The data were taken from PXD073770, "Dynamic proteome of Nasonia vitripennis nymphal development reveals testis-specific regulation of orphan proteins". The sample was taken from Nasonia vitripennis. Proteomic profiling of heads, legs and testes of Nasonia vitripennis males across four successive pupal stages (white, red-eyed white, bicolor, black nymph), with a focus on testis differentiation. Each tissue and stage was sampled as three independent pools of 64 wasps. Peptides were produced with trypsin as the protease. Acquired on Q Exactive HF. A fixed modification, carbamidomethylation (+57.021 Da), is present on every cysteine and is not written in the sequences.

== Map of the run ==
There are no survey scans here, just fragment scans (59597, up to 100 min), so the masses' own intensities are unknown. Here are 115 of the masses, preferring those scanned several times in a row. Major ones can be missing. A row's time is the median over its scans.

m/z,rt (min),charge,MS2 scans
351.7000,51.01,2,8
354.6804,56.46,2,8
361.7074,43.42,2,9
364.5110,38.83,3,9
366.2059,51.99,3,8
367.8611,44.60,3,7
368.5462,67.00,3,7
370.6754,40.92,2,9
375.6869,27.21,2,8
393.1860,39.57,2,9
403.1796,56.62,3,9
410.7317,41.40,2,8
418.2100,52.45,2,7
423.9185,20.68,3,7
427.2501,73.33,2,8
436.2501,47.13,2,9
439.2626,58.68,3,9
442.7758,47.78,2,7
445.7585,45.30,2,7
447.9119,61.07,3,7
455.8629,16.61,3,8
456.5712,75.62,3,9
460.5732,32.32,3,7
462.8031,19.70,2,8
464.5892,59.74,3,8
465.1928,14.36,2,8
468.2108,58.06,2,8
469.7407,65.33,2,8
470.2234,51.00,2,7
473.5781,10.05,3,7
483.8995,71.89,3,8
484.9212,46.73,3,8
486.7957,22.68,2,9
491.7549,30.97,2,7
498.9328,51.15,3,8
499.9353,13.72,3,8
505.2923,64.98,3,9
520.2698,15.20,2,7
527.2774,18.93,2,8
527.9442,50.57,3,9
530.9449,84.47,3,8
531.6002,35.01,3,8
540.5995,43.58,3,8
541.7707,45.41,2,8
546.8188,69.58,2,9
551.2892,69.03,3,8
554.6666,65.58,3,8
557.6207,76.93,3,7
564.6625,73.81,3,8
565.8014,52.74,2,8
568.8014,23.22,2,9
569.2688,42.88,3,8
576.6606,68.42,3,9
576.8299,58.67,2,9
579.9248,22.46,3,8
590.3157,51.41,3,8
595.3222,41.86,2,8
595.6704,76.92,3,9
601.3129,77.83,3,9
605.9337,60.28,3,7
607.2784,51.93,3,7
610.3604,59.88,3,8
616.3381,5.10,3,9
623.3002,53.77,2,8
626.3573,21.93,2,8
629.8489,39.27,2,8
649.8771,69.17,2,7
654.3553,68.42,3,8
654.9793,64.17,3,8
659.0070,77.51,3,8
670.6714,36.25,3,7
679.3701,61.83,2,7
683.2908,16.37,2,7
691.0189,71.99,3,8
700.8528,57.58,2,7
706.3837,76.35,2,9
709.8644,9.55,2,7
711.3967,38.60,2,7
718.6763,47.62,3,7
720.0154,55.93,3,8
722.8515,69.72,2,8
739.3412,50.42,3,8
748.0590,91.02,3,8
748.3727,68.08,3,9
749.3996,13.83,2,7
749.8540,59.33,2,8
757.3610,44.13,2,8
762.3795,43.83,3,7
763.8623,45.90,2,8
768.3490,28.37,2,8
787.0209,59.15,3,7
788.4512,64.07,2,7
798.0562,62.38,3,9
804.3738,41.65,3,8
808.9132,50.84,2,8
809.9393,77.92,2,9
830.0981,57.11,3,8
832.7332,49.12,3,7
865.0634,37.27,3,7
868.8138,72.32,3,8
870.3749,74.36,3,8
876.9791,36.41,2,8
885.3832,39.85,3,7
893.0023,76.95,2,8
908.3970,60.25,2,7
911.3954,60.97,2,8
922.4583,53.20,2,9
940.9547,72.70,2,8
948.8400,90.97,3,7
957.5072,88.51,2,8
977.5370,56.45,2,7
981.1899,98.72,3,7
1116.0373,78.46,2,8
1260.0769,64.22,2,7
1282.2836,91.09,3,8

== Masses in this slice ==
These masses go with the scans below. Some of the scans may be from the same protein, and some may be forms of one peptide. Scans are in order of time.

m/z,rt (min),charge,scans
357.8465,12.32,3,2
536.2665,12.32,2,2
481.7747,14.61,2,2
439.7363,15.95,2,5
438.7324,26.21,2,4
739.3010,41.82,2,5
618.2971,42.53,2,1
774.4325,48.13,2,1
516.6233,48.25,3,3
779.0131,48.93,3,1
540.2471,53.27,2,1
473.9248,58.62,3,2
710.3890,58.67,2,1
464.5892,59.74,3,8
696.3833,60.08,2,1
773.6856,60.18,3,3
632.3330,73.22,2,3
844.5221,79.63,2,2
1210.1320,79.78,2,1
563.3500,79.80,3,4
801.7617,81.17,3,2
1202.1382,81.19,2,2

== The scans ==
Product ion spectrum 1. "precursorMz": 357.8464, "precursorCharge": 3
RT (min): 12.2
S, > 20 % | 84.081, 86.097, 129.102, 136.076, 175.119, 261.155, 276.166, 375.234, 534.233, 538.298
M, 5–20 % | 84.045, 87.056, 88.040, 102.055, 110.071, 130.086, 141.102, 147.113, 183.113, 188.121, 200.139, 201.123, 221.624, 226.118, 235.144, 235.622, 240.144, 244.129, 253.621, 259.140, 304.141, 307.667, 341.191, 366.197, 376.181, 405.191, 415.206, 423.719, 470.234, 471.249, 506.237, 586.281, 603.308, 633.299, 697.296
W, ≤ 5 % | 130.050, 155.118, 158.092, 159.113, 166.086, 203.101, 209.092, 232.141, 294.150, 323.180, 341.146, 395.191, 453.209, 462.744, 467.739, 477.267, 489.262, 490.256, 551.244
Peptide call: M(+15.99)RTEYVTR [almost certain, 99%]
Annotated peaks:
84.045 → Imm-E-H2O
102.055 → Imm-E
136.076 → Imm-Y
158.092 → y1-NH3
175.119 → y1
183.113 → int(VT-H2O)
188.121 → y3++
201.123 → int(VT)
203.101 → b3++
240.144 → b2-CH4SO
259.140 → y2-NH3
276.166 → y2
304.141 → b2
341.191 → b3-CH4SO
375.234 → y3
376.181 → y6-NH3++
405.191 → b3
462.744 → y7++
470.234 → b4-CH4SO
506.237 → a4
534.233 → b4
538.298 → y4
633.299 → b5-CH4SO
697.296 → b5

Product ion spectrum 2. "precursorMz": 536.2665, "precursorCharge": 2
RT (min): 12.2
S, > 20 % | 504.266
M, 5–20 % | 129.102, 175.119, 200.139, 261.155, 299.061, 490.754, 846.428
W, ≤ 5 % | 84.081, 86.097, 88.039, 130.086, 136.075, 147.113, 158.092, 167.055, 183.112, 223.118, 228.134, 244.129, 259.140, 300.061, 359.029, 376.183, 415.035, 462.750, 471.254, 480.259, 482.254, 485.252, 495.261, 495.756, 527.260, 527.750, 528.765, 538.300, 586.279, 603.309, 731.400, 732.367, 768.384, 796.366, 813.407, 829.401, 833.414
Same neutral mass as scan 1, in a different charge state and at about the same time. Recurring here: scan 1's y1, y4 and y7++.
Peptide call: M(+15.99)RTEYVTR [highly likely, 90%]
Annotated peaks:
136.075 → Imm-Y
158.092 → y1-NH3
175.119 → y1
259.140 → y2-NH3
376.183 → y6-NH3++
462.750 → y7++
504.266 → parent-CH4SO++
527.260 → parent-H2O++
527.750 → parent-NH3++
538.300 → y4
732.367 → b6-CH4SO
768.384 → y6
796.366 → b6
833.414 → b7-CH4SO

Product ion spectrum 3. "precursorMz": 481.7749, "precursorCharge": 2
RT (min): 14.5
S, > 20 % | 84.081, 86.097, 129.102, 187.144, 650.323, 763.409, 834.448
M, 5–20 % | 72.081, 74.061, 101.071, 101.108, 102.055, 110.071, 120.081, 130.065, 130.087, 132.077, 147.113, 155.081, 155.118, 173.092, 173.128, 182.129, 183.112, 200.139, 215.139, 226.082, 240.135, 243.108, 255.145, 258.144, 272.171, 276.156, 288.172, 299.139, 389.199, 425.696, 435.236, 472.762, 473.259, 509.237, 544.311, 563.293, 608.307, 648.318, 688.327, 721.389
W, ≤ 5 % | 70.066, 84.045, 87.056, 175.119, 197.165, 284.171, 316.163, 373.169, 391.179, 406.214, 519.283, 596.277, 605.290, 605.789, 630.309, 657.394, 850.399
Peptide call: KALSQYPR [almost certain, 99%]
Annotated peaks:
70.066 → Imm-P
84.045 → Imm-Q-NH3
84.081 → Imm-K-NH3
86.097 → Imm-L/I
101.071 → Imm-Q
101.108 → a1
175.119 → y1
182.129 → b2-H2O
183.112 → b2-NH3
200.139 → b2
255.145 → y2-NH3
272.171 → y2
435.236 → y3
472.762 → parent-H2O++
473.259 → parent-NH3++
563.293 → y4
650.323 → y5
763.409 → y6
834.448 → y7

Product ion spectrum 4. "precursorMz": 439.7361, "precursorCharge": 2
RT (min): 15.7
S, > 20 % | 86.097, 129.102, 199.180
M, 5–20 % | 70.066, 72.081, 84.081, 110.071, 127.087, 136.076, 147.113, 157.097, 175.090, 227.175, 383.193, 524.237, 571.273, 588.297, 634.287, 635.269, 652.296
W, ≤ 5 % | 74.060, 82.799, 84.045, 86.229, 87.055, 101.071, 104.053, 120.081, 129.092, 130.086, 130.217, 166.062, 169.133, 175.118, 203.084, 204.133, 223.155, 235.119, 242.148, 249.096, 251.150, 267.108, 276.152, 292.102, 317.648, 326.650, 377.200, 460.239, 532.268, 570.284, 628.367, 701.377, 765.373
Peptide call: LLQM(+15.99)TEK [almost certain, 99%]
Annotated peaks:
74.060 → Imm-T
84.045 → Imm-E-H2O
84.081 → Imm-K-NH3
86.097 → Imm-L/I
101.071 → Imm-Q
104.053 → Imm-M
129.102 → y1-H2O
130.086 → y1-NH3
147.113 → y1
199.180 → a2
227.175 → b2
242.148 → int(LQ)
276.152 → y2
317.648 → y5-H2O++
326.650 → y5++
377.200 → y3
383.193 → y6++
460.239 → y4-CH4SO
524.237 → y4
588.297 → y5-CH4SO
634.287 → y5-H2O
635.269 → y5-NH3
652.296 → y5
701.377 → y6-CH4SO
765.373 → y6

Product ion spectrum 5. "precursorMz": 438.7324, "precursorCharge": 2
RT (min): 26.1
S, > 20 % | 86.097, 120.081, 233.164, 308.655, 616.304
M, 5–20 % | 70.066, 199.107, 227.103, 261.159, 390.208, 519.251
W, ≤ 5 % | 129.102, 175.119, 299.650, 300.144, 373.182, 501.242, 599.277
Peptide call: FLPENTR [almost certain, 98%]
Annotated peaks:
70.066 → Imm-P
86.097 → Imm-L/I
120.081 → Imm-F
175.119 → y1
199.107 → int(PE-CO)
227.103 → int(PE)
233.164 → a2
261.159 → b2
299.650 → y5-H2O++
300.144 → y5-NH3++
308.655 → y5++
373.182 → y3-NH3
390.208 → y3
501.242 → y4-H2O
519.251 → y4
599.277 → y5-NH3
616.304 → y5

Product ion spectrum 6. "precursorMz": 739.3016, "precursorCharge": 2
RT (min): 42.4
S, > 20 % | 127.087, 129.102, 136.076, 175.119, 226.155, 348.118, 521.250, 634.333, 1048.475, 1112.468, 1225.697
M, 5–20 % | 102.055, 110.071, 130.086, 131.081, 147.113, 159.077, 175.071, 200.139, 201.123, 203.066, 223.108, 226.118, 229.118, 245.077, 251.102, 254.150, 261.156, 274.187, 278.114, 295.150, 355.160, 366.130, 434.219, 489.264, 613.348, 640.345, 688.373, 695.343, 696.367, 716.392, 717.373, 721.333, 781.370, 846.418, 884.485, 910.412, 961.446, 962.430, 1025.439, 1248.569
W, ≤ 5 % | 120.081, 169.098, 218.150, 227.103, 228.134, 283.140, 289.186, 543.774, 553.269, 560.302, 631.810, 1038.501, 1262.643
Peptide call: DSYSDEM(+15.99)LSCVR [almost certain, 99%]
Annotated peaks:
102.055 → Imm-E
136.076 → Imm-Y
175.071 → a2
175.119 → y1
203.066 → b2
274.187 → y2
348.118 → b3-H2O
366.130 → b3
434.219 → y3
521.250 → y4
634.333 → y5
717.373 → y6-CH4SO
781.370 → y6
846.418 → y7-CH4SO
910.412 → y7
961.446 → y8-CH4SO
1025.439 → y8
1048.475 → y9-CH4SO
1112.468 → y9

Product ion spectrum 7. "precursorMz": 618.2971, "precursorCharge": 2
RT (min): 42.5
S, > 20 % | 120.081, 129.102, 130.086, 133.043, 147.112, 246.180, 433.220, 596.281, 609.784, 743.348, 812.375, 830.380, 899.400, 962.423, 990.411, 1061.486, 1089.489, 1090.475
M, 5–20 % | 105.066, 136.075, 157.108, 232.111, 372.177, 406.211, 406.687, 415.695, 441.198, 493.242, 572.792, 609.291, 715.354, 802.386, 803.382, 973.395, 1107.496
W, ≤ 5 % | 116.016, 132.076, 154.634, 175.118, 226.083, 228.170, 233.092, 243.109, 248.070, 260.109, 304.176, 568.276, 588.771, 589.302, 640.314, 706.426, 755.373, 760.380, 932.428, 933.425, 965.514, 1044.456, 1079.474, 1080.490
Peptide call: RFEYFSCVK [almost certain, 99%]
Annotated peaks:
120.081 → Imm-F
129.102 → y1-H2O
130.086 → y1-NH3
133.043 → Imm-C(cam)
136.075 → Imm-Y
147.112 → y1
228.170 → y2-H2O
246.180 → y2
248.070 → int(SC)
304.176 → b2
372.177 → b5++
406.211 → y3
406.687 → b6-H2O++
415.695 → b6++
433.220 → b3
493.242 → y4
596.281 → b4
609.291 → parent-H2O++
609.784 → parent-NH3++
640.314 → y5
715.354 → a5
743.348 → b5
802.386 → a6
803.382 → y6
812.375 → b6-H2O
830.380 → b6
932.428 → y7
933.425 → y7 iso1
962.423 → a7
973.395 → b7-NH3
990.411 → b7
1061.486 → y8-H2O
1079.474 → y8
1089.489 → b8

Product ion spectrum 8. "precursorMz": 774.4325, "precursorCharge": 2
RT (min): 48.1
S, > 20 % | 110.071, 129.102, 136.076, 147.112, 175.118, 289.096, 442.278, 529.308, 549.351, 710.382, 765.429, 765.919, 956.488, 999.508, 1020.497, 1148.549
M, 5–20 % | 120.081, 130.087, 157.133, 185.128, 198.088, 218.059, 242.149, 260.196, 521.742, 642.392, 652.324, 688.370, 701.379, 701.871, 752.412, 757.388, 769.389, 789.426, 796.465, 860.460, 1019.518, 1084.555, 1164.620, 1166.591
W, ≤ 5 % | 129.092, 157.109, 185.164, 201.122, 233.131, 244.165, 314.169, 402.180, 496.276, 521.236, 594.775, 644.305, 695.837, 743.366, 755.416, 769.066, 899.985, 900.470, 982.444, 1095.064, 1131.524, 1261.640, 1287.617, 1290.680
Peptide call: RTPETVISDVFRK [highly likely, 85%]
Annotated peaks:
120.081 → Imm-F
129.102 → y1-H2O
130.087 → y1-NH3
147.112 → y1
549.351 → y4
701.379 → b12++
765.429 → parent-H2O++
765.919 → parent-NH3++
999.508 → b9
Further peaks fit a co-eluting peptide: GCALQCAM(+15.99)LSPAVR/2 at m/z 775.36, with y1 175.118, b2 218.059, b3 289.096, b4 402.180, y4 442.278, y5 529.308, y6 642.392, y7 789.426, y8 860.460, y9 1020.497, y10 1148.549, y11 1261.640

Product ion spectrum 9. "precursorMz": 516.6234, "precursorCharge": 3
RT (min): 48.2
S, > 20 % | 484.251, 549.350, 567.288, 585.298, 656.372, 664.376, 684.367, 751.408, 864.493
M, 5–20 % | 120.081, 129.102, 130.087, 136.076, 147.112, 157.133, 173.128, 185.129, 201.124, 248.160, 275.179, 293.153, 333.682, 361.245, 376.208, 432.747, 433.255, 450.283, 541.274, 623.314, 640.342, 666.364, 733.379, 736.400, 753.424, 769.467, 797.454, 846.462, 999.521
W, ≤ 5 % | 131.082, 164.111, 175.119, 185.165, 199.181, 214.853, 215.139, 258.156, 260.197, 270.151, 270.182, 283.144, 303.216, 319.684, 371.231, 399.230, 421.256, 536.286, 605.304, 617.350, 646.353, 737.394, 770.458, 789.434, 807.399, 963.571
Same neutral mass as scan 8, at another charge and at about the same time. Recurring here: scan 8's b9, y1 and y4.
Peptide call: RTPETVISDVFRK [almost certain, 99%]
Annotated peaks:
120.081 → Imm-F
129.102 → y1-H2O
130.087 → y1-NH3
147.112 → y1
173.128 → int(TV-CO)
201.124 → int(TV)
258.156 → b2
275.179 → y4++
293.153 → b5++
303.216 → y2
333.682 → b6-H2O++
376.208 → y6++
399.230 → b7++
432.747 → y7++
433.255 → y3-NH3
450.283 → y3
484.251 → b4
541.274 → b10-NH3++
549.350 → y4
567.288 → b5-H2O
585.298 → b5
656.372 → a6
664.376 → y5
666.364 → b6-H2O
684.367 → b6
751.408 → y6
797.454 → b7
864.493 → y7
963.571 → y8
999.521 → b9

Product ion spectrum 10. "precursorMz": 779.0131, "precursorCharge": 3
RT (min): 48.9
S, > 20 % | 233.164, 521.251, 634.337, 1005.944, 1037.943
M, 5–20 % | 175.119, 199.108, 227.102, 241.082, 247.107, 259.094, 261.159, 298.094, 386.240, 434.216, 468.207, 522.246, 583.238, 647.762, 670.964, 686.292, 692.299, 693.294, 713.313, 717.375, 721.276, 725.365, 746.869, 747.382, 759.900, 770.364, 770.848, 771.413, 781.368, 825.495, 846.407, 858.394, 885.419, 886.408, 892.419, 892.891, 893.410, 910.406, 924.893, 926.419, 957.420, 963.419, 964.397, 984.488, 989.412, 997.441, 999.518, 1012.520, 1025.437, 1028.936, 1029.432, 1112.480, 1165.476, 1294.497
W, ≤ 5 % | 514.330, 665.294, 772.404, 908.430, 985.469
Relative to scan 6, the neutral mass is about 857.43 Da heavier. Shared peaks include that scan's y1, y3, y4, y5, y6, y7, y8 and y9.
Peptide call: FLPENTRDSYSDEM(+15.99)LSCVR [almost certain, 99%]
Annotated peaks:
175.119 → y1
199.108 → int(PE-CO)
227.102 → int(PE)
233.164 → a2
261.159 → b2
434.216 → y3
521.251 → y4
522.246 → b9-NH3++
634.337 → y5
692.299 → y17+++
713.313 → b12++
717.375 → y6-CH4SO
781.368 → y6
846.407 → y7-CH4SO
892.891 → y15-CH4SO++
910.406 → y7
924.893 → y15++
957.420 → y16-CH4SO++
989.412 → y16++
1005.944 → y17-CH4SO++
1025.437 → y8
1028.936 → y17-H2O++
1029.432 → y17-NH3++
1037.943 → y17++
1112.480 → y9

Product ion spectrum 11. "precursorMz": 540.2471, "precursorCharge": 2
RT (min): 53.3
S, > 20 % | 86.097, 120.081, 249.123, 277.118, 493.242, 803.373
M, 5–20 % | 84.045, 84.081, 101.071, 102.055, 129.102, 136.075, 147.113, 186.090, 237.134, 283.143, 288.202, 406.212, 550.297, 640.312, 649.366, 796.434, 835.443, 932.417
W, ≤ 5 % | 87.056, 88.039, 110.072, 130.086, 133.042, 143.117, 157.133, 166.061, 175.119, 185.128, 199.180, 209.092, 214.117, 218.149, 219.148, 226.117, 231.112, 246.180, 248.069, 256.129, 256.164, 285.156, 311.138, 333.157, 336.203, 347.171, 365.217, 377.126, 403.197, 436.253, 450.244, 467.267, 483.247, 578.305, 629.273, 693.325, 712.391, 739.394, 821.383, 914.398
Compared with scan 7, this peptide measures about 156.10 Da lighter. Recurring here: that scan's y1, y2, y3, y4, y5, y6 and y7. Moved by the same mass: scan 7's b3 to 277.118 (b2 here).
Peptide call: FEYFSCVK [almost certain, 99%]
Annotated peaks:
84.045 → Imm-E-H2O
84.081 → Imm-K-NH3
102.055 → Imm-E
120.081 → Imm-F
129.102 → y1-H2O
130.086 → y1-NH3
133.042 → Imm-C(cam)
136.075 → Imm-Y
147.113 → y1
246.180 → y2
248.069 → int(SC)
249.123 → a2
277.118 → b2
283.143 → int(YF-CO)
311.138 → int(YF)
406.212 → y3
493.242 → y4
640.312 → y5
803.373 → y6
914.398 → y7-H2O
932.417 → y7
Further peaks fit a co-eluting peptide: VHVNQDQFVNAFAK/3 at m/z 539.61, with y2 218.149, b2 237.134, b3 336.203, y3 365.217, y4 436.253, b4 450.244, y5 550.297, b5 578.305, y6 649.366, y7 796.434, b7 821.383

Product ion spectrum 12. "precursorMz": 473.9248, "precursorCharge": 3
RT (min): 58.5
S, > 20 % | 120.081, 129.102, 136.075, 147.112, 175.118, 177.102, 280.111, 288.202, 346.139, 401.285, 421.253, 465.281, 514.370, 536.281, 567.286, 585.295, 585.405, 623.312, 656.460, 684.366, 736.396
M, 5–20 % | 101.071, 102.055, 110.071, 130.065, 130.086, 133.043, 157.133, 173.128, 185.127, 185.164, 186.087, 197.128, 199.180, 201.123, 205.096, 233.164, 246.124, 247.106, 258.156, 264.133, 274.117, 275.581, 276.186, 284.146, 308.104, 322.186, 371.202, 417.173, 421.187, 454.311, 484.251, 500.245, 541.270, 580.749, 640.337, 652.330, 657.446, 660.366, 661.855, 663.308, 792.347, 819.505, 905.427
Relative to scan 9, this peptide measures about 128.10 Da lighter. The peaks in common include that scan's b2, b4, b5 and b6. Shifted by that mass: scan 9's y2 to 175.118 (y1 here), y3 to 322.186 (y2 here), y4 to 421.253 (y3 here), y5 to 536.281 (y4 here), y6 to 623.312 (y5 here).
Peptide call: RTPETVISDVFR [almost certain, 99%]
Annotated peaks:
102.055 → Imm-E
120.081 → Imm-F
175.118 → y1
258.156 → b2
284.146 → b5-H2O++
322.186 → y2
421.253 → y3
484.251 → b4
536.281 → y4
567.286 → b5-H2O
585.295 → b5
623.312 → y5
684.366 → b6
736.396 → y6
Further peaks fit a co-eluting peptide: GFCFLEYESHK/3 at m/z 472.88, with y1 147.112, b2 205.096, y3 371.202, y4 500.245, y5 663.308, y6 792.347

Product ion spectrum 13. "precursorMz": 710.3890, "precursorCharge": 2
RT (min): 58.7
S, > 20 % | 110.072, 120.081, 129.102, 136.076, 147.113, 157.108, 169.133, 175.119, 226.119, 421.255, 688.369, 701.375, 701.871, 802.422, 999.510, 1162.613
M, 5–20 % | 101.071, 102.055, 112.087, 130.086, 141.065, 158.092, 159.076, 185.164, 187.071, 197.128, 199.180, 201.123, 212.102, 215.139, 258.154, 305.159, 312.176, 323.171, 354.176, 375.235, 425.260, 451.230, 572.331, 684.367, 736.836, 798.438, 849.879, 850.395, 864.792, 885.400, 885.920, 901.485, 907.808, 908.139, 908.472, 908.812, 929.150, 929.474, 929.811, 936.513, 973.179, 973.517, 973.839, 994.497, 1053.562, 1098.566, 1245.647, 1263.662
Same neutral mass as scan 12, in a different charge state and at about the same time. Shared peaks include that scan's b2, b6, y1 and y3.
Peptide call: RTPETVISDVFR [highly likely, 90%]
Annotated peaks:
102.055 → Imm-E
112.087 → Imm-R-NH3
120.081 → Imm-F
157.108 → y1-H2O
158.092 → y1-NH3
175.119 → y1
201.123 → int(TV)
258.154 → b2
305.159 → y2-NH3
421.255 → y3
684.367 → b6
701.375 → parent-H2O++
701.871 → parent-NH3++
936.513 → y8
999.510 → b9
1162.613 → y10
1245.647 → b11
1263.662 → y11

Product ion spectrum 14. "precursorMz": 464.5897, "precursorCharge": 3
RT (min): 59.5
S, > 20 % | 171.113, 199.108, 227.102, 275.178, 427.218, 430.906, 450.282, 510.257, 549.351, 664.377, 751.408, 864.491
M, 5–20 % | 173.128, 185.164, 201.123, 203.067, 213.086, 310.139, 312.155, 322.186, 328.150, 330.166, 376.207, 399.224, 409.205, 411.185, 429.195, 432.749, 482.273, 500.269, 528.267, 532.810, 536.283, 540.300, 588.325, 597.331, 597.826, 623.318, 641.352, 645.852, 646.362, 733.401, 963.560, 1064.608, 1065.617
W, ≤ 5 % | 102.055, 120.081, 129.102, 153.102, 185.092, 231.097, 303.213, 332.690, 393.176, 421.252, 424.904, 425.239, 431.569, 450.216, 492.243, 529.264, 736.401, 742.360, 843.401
Relative to scan 9, the neutral mass is about 156.10 Da lighter. The peaks in common include that scan's y4, y4++, y5, y6, y6++, y7, y7++ and y8. Shifted by that mass: that scan's b4 to 328.150 (b3 here), b5 to 429.195 (b4 here), b6 to 528.267 (b5 here), b7 to 641.352 (b6 here), b9 to 843.401 (b8 here).
Peptide call: TPETVISDVFRK [almost certain, 99%]
Annotated peaks:
102.055 → Imm-E
120.081 → Imm-F
129.102 → y1-H2O
171.113 → a2
173.128 → int(TV-CO)
199.108 → b2
201.123 → int(TV)
203.067 → int(SD)
213.086 → int(ET-H2O)
227.102 → int(PE)
231.097 → int(ET)
275.178 → y4++
303.213 → y2
310.139 → b3-H2O
312.155 → int(ETV-H2O)
328.150 → b3
330.166 → int(ETV)
332.690 → y5++
376.207 → y6++
411.185 → b4-H2O
427.218 → int(PETV)
429.195 → b4
430.906 → y11+++
432.749 → y7++
450.282 → y3
500.269 → a5
510.257 → b5-H2O
528.267 → b5
532.810 → y9++
540.300 → int(PETVI)
549.351 → y4
588.325 → y10-H2O++
597.331 → y10++
623.318 → b11++
641.352 → b6
645.852 → y11++
646.362 → y5-H2O
664.377 → y5
733.401 → y6-H2O
751.408 → y6
843.401 → b8
864.491 → y7
963.560 → y8
1064.608 → y9
1065.617 → y9 iso1

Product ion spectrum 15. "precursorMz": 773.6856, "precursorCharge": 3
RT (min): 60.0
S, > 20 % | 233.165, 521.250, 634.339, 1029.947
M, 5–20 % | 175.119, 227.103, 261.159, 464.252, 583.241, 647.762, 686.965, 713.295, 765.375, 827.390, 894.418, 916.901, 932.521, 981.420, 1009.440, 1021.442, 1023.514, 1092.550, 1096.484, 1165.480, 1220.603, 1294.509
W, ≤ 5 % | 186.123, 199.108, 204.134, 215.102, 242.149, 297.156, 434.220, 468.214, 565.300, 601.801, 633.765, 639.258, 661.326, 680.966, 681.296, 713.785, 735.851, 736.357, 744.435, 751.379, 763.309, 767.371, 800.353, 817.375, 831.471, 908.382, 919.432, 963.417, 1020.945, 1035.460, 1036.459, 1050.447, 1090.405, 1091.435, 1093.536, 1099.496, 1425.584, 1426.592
Relative to scan 10, this peptide measures about 15.98 Da lighter. Shared peaks include scan 10's b2, y1, y3, y4 and y5. Moved by the same mass, divided by the ion's charge: that scan's y6 to 765.375, y7 to 894.418, y8 to 1009.440, y9 to 1096.484, y15++ to 916.901.
Peptide call: FLPENTRDSYSDEMLSCVR [almost certain, 99%]
Annotated peaks:
175.119 → y1
199.108 → int(PE-CO)
227.103 → int(PE)
233.165 → a2
261.159 → b2
434.220 → y3
521.250 → y4
634.339 → y5
686.965 → y17+++
765.375 → y6
800.353 → y13-H2O++
894.418 → y7
908.382 → y15-NH3++
916.901 → y15++
981.420 → y16++
1009.440 → y8
1020.945 → y17-H2O++
1021.442 → y17-NH3++
1029.947 → y17++
1096.484 → y9

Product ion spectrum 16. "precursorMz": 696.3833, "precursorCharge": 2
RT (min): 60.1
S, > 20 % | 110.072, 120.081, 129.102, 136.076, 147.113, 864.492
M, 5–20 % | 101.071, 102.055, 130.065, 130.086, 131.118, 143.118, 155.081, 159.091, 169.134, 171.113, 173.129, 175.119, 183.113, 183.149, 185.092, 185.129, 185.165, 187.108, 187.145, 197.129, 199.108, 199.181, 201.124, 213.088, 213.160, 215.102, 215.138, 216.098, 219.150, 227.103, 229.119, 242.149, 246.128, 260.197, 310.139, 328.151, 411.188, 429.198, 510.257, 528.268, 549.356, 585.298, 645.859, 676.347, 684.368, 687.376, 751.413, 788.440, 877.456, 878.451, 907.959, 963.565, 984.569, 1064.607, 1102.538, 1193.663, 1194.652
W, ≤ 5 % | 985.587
The same neutral mass as scan 14, in a different charge state. Recurring here: that scan's b4, b5, y4, y6, y7, y8, y9 and y11++.
Peptide call: TPETVISDVFRK [almost certain, 99%]
Annotated peaks:
102.055 → Imm-E
120.081 → Imm-F
129.102 → y1-H2O
130.086 → y1-NH3
147.113 → y1
171.113 → a2
199.108 → b2
310.139 → b3-H2O
328.151 → b3
411.188 → b4-H2O
429.198 → b4
510.257 → b5-H2O
528.268 → b5
549.356 → y4
645.859 → y11++
687.376 → parent-H2O++
751.413 → y6
864.492 → y7
963.565 → y8
1064.607 → y9
1193.663 → y10

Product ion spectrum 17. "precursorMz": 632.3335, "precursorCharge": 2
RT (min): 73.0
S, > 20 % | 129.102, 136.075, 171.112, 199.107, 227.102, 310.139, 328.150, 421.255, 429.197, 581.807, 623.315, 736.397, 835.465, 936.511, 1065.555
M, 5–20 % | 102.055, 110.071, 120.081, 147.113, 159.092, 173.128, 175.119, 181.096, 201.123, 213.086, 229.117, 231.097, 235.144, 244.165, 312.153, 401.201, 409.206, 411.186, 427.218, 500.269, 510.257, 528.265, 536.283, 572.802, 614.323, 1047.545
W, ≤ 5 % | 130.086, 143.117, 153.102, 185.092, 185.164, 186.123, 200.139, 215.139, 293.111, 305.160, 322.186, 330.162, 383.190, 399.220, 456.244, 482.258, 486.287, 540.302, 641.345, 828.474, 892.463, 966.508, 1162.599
Compared with scan 14, this peptide measures about 128.09 Da lighter. The peaks in common include that scan's b2, b3, b4, b5 and b6. Shifted by that mass: scan 14's y2 to 175.119 (y1 here), y3 to 322.186 (y2 here), y4 to 421.255 (y3 here), y5 to 536.283 (y4 here), y6 to 623.315 (y5 here).
Peptide call: TPETVISDVFR [almost certain, 99%]
Annotated peaks:
102.055 → Imm-E
120.081 → Imm-F
171.112 → a2
173.128 → int(TV-CO)
175.119 → y1
181.096 → b2-H2O
199.107 → b2
201.123 → int(TV)
213.086 → int(ET-H2O)
227.102 → int(PE)
231.097 → int(ET)
305.160 → y2-NH3
310.139 → b3-H2O
322.186 → y2
328.150 → b3
401.201 → a4
411.186 → b4-H2O
421.255 → y3
427.218 → int(PETV)
429.197 → b4
500.269 → a5
510.257 → b5-H2O
528.265 → b5
536.283 → y4
540.302 → int(PETVI)
572.802 → y10-H2O++
581.807 → y10++
623.315 → y5
641.345 → b6
736.397 → y6
835.465 → y7
936.511 → y8
1047.545 → y9-H2O
1065.555 → y9
1162.599 → y10

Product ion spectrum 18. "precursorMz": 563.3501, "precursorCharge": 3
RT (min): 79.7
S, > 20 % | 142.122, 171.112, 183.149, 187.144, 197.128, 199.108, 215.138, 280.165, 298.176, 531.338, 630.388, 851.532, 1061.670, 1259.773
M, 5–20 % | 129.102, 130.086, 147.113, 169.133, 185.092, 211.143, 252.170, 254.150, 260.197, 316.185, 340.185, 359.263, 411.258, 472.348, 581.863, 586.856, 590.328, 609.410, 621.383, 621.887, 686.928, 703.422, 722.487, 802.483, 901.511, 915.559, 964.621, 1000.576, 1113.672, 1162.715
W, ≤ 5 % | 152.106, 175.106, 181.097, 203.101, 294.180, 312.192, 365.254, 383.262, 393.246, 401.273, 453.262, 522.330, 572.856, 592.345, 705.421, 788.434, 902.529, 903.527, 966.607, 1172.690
Peptide call: ITTLPTPIELHLVIK [almost certain, 99%]
Annotated peaks:
129.102 → y1-H2O
130.086 → y1-NH3
147.113 → y1
171.112 → int(PT-CO)
175.106 → int(TT-CO)
181.097 → int(PT-H2O)
183.149 → int(LP-CO)
185.092 → int(TT-H2O)
187.144 → a2
197.128 → b2-H2O
199.108 → int(PT)
203.101 → int(TT)
211.143 → int(LP)
215.138 → b2
260.197 → y2
294.180 → int(TLP-H2O)
298.176 → b3-H2O
312.192 → int(TLP)
316.185 → b3
340.185 → int(PIE)
359.263 → y3
411.258 → b4-H2O
472.348 → y4
522.330 → y9-H2O++
531.338 → y9++
572.856 → y10-H2O++
581.863 → y10++
590.328 → int(PIELH)
609.410 → y5
621.383 → y11-H2O++
621.887 → y11-H2O++ iso1
630.388 → y11++
686.928 → y12++
722.487 → y6
851.532 → y7
964.621 → y8
1061.670 → y9
1162.715 → y10
1259.773 → y11

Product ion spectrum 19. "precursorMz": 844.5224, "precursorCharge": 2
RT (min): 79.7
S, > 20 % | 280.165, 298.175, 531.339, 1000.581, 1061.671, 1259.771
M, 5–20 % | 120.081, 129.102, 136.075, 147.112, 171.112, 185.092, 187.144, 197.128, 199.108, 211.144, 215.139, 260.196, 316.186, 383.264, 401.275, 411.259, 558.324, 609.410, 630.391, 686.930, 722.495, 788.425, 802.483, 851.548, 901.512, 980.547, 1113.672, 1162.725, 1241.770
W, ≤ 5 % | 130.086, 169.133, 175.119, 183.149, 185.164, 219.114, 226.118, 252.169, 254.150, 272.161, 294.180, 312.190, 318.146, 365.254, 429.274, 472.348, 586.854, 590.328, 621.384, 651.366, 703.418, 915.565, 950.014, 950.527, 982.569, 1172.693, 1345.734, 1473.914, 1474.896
The same neutral mass as scan 18, in a different charge state and at about the same time. Shared peaks include that scan's y6, y7, y9, y9++, y10, y11, y11++ and y12++.
Peptide call: ITTLPTPIELHLVIK [almost certain, 99%]
Annotated peaks:
129.102 → y1-H2O
130.086 → y1-NH3
147.112 → y1
171.112 → int(PT-CO)
183.149 → int(LP-CO)
187.144 → a2
197.128 → b2-H2O
199.108 → int(PT)
211.144 → int(LP)
215.139 → b2
260.196 → y2
294.180 → int(TLP-H2O)
298.175 → b3-H2O
312.190 → int(TLP)
316.186 → b3
401.275 → a4
411.259 → b4-H2O
429.274 → b4
472.348 → y4
531.339 → y9++
590.328 → int(PIELH)
609.410 → y5
621.384 → y11-H2O++
630.391 → y11++
651.366 → int(PTPIEL)
686.930 → y12++
703.418 → int(PIELHL)
722.495 → y6
851.548 → y7
1061.671 → y9
1162.725 → y10
1241.770 → y11-H2O
1259.771 → y11
1473.914 → y13

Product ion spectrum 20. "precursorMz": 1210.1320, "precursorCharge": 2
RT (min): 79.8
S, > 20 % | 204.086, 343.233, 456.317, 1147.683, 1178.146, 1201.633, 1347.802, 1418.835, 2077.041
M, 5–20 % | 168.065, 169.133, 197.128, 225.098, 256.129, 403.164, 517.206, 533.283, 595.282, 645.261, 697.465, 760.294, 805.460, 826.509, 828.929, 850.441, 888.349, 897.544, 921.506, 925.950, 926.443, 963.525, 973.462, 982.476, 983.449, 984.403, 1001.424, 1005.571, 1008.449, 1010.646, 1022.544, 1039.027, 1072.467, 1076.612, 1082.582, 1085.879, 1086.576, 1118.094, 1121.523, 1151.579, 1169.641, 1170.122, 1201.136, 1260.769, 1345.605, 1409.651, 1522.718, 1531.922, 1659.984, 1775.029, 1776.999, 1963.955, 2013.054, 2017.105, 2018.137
Peptide call: SPAM(+15.99)NQDQIASIHLAEQLLPVK [almost certain, 99%]
Annotated peaks:
169.133 → int(PV-CO)
197.128 → int(PV)
256.129 → b3
343.233 → y3
403.164 → b4
456.317 → y4
517.206 → b5
645.261 → b6
697.465 → y6
760.294 → b7
826.509 → y7
888.349 → b8
897.544 → y8
925.950 → b17++
926.443 → b17++ iso1
973.462 → b18-H2O++
982.476 → b18++
984.403 → b9-NH3
1001.424 → b9
1039.027 → b19++
1072.467 → b10
1082.582 → y19++
1118.094 → y20++
1147.683 → y10
1201.136 → parent-H2O++
1201.633 → parent-NH3++
1260.769 → y11
1347.802 → y12
1409.651 → b13
1418.835 → y13
1522.718 → b14
1531.922 → y14
1659.984 → y15
1775.029 → y16
1963.955 → b18
2017.105 → y18
2077.041 → b19

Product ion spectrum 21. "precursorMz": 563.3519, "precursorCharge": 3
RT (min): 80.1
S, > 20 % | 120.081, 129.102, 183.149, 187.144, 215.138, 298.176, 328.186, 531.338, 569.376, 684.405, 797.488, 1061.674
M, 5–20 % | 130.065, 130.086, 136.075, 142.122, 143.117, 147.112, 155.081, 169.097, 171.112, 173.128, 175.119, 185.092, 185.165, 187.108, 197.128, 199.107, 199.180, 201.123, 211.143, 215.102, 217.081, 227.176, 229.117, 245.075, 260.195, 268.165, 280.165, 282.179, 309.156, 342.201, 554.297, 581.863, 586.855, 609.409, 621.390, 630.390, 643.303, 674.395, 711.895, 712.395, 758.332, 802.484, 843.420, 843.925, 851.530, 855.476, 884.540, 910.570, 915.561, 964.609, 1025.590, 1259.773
Same neutral mass as scan 19, at another charge and at about the same time. Shared peaks include scan 19's y1, y2, y5, y7, y9, y9++, y11 and y11++.
Peptide call: ITTLPTPIELHLVIK [almost certain, 99%]
Annotated peaks:
129.102 → y1-H2O
130.086 → y1-NH3
147.112 → y1
187.144 → a2
197.128 → b2-H2O
215.138 → b2
260.195 → y2
298.176 → b3-H2O
531.338 → y9++
581.863 → y10++
609.409 → y5
621.390 → y11-H2O++
630.390 → y11++
851.530 → y7
964.609 → y8
1061.674 → y9
1259.773 → y11

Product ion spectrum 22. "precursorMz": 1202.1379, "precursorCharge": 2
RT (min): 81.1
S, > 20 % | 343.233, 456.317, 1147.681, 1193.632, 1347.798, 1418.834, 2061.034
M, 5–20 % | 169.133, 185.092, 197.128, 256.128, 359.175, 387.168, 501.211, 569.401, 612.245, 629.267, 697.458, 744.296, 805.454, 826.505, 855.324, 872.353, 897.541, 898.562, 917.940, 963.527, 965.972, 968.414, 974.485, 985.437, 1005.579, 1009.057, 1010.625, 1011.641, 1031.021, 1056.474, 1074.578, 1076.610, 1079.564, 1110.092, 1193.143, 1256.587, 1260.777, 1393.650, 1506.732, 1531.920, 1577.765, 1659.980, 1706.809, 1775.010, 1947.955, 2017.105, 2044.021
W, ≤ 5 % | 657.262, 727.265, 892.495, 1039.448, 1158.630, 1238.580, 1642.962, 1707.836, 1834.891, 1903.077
Relative to scan 20, the neutral mass is about 15.99 Da lighter. Shared peaks include that scan's y10, y11, y12, y13, y14, y15, y16 and y18. Moved by the same mass: that scan's b4 to 387.168, b5 to 501.211, b6 to 629.267, b7 to 744.296, b8 to 872.353.
Peptide call: SPAMNQDQIASIHLAEQLLPVK [almost certain, 99%]
Annotated peaks:
169.133 → int(PV-CO)
185.092 → b2
197.128 → int(PV)
256.128 → b3
343.233 → y3
359.175 → a4
387.168 → b4
456.317 → y4
501.211 → b5
569.401 → y5
612.245 → b6-NH3
629.267 → b6
657.262 → int(PAMNQD)
697.458 → y6
727.265 → b7-NH3
744.296 → b7
826.505 → y7
855.324 → b8-NH3
872.353 → b8
897.541 → y8
917.940 → b17++
965.972 → b18-NH3++
968.414 → b9-NH3
974.485 → b18++
985.437 → b9
1009.057 → y18++
1010.625 → y9
1031.021 → b19++
1039.448 → b10-NH3
1056.474 → b10
1074.578 → y19++
1110.092 → y20++
1147.681 → y10
1158.630 → y21++
1193.143 → parent-H2O++
1193.632 → parent-NH3++
1238.580 → b12-H2O
1256.587 → b12
1260.777 → y11
1347.798 → y12
1393.650 → b13
1418.834 → y13
1506.732 → b14
1531.920 → y14
1577.765 → b15
1642.962 → y15-NH3
1659.980 → y15
1706.809 → b16
1775.010 → y16
1834.891 → b17
1903.077 → y17
1947.955 → b18
2017.105 → y18
2044.021 → b19-NH3
2061.034 → b19

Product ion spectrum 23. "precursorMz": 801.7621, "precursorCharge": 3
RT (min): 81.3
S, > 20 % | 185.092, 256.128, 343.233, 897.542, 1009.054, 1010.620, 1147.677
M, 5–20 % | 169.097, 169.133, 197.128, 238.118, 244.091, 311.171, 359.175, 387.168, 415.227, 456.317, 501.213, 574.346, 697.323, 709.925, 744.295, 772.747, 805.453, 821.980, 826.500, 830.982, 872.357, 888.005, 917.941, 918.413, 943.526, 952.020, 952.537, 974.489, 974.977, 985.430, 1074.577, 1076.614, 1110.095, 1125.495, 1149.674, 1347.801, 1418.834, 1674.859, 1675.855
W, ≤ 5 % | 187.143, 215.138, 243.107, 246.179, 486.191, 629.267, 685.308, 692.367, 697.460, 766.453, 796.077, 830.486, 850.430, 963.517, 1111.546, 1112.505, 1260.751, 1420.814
The same neutral mass as scan 22, in a different charge state and at about the same time. Shared peaks include scan 22's y9, y10, y11, y12, y13, y18++, y19++ and y20++.
Peptide call: SPAMNQDQIASIHLAEQLLPVK [almost certain, 99%]
Annotated peaks:
169.097 → int(PA)
169.133 → int(PV-CO)
185.092 → b2
197.128 → int(PV)
238.118 → b3-H2O
243.107 → int(NQ)
244.091 → int(QD)
246.179 → y2
256.128 → b3
343.233 → y3
359.175 → a4
387.168 → b4
456.317 → y4
486.191 → int(NQDQ)
501.213 → b5
574.346 → y10++
629.267 → b6
697.323 → b13++
697.460 → y6
709.925 → y13++
744.295 → b7
766.453 → y14++
772.747 → y21+++
796.077 → parent-NH3+++
821.980 → y15-NH3++
826.500 → y7
830.486 → y15++
830.982 → y15++ iso1
872.357 → b8
888.005 → y16++
897.542 → y8
917.941 → b17++
943.526 → y17-NH3++
952.020 → y17++
974.489 → b18++
985.430 → b9
1009.054 → y18++
1010.620 → y9
1074.577 → y19++
1110.095 → y20++
1125.495 → b11-H2O
1147.677 → y10
1260.751 → y11
1347.801 → y12
1418.834 → y13

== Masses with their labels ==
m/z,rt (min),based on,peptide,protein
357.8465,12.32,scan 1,M(+15.99)RTEYVTR,Uncharacterized protein (A0A7M7Q3P4)
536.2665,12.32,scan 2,M(+15.99)RTEYVTR,Uncharacterized protein (A0A7M7Q3P4)
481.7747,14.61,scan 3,KALSQYPR,Uncharacterized protein (A0A7M7Q3P4)
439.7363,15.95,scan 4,LLQM(+15.99)TEK,Uncharacterized protein (A0A7M7Q3P4)
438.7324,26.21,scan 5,FLPENTR,Uncharacterized protein (A0A7M7Q3P4)
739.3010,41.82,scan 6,DSYSDEM(+15.99)LSCVR,Uncharacterized protein (A0A7M7Q3P4)
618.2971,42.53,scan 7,RFEYFSCVK,Uncharacterized protein (A0A7M7Q3P4)
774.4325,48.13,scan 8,RTPETVISDVFRK,Uncharacterized protein (A0A7M7Q3P4)
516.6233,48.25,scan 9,RTPETVISDVFRK,Uncharacterized protein (A0A7M7Q3P4)
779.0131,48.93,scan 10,FLPENTRDSYSDEM(+15.99)LSCVR,Uncharacterized protein (A0A7M7Q3P4)
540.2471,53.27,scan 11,FEYFSCVK,Uncharacterized protein (A0A7M7Q3P4)
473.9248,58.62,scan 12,RTPETVISDVFR,Uncharacterized protein (A0A7M7Q3P4)
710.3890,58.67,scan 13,RTPETVISDVFR,Uncharacterized protein (A0A7M7Q3P4)
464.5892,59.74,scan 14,TPETVISDVFRK,Uncharacterized protein (A0A7M7Q3P4)
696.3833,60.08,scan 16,TPETVISDVFRK,Uncharacterized protein (A0A7M7Q3P4)
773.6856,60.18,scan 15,FLPENTRDSYSDEMLSCVR,Uncharacterized protein (A0A7M7Q3P4)
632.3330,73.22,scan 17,TPETVISDVFR,Uncharacterized protein (A0A7M7Q3P4)
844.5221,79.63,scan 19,ITTLPTPIELHLVIK,Uncharacterized protein (A0A7M7Q3P4)
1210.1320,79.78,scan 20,SPAM(+15.99)NQDQIASIHLAEQLLPVK,Uncharacterized protein (A0A7M7Q3P4)
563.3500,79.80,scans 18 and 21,ITTLPTPIELHLVIK,Uncharacterized protein (A0A7M7Q3P4)
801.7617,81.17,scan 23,SPAMNQDQIASIHLAEQLLPVK,Uncharacterized protein (A0A7M7Q3P4)
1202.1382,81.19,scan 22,SPAMNQDQIASIHLAEQLLPVK,Uncharacterized protein (A0A7M7Q3P4)

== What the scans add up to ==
- Scans 1, 2, 3, 4, 5, 6, 7, 8, 9, 10, 11, 12, 13, 14, 15, 16, 17, 18, 19, 20, 21, 22 and 23: 14 peptides of Uncharacterized protein (A0A7M7Q3P4). These scans cover residues 536-570 and 628-692 of its 2013 residues.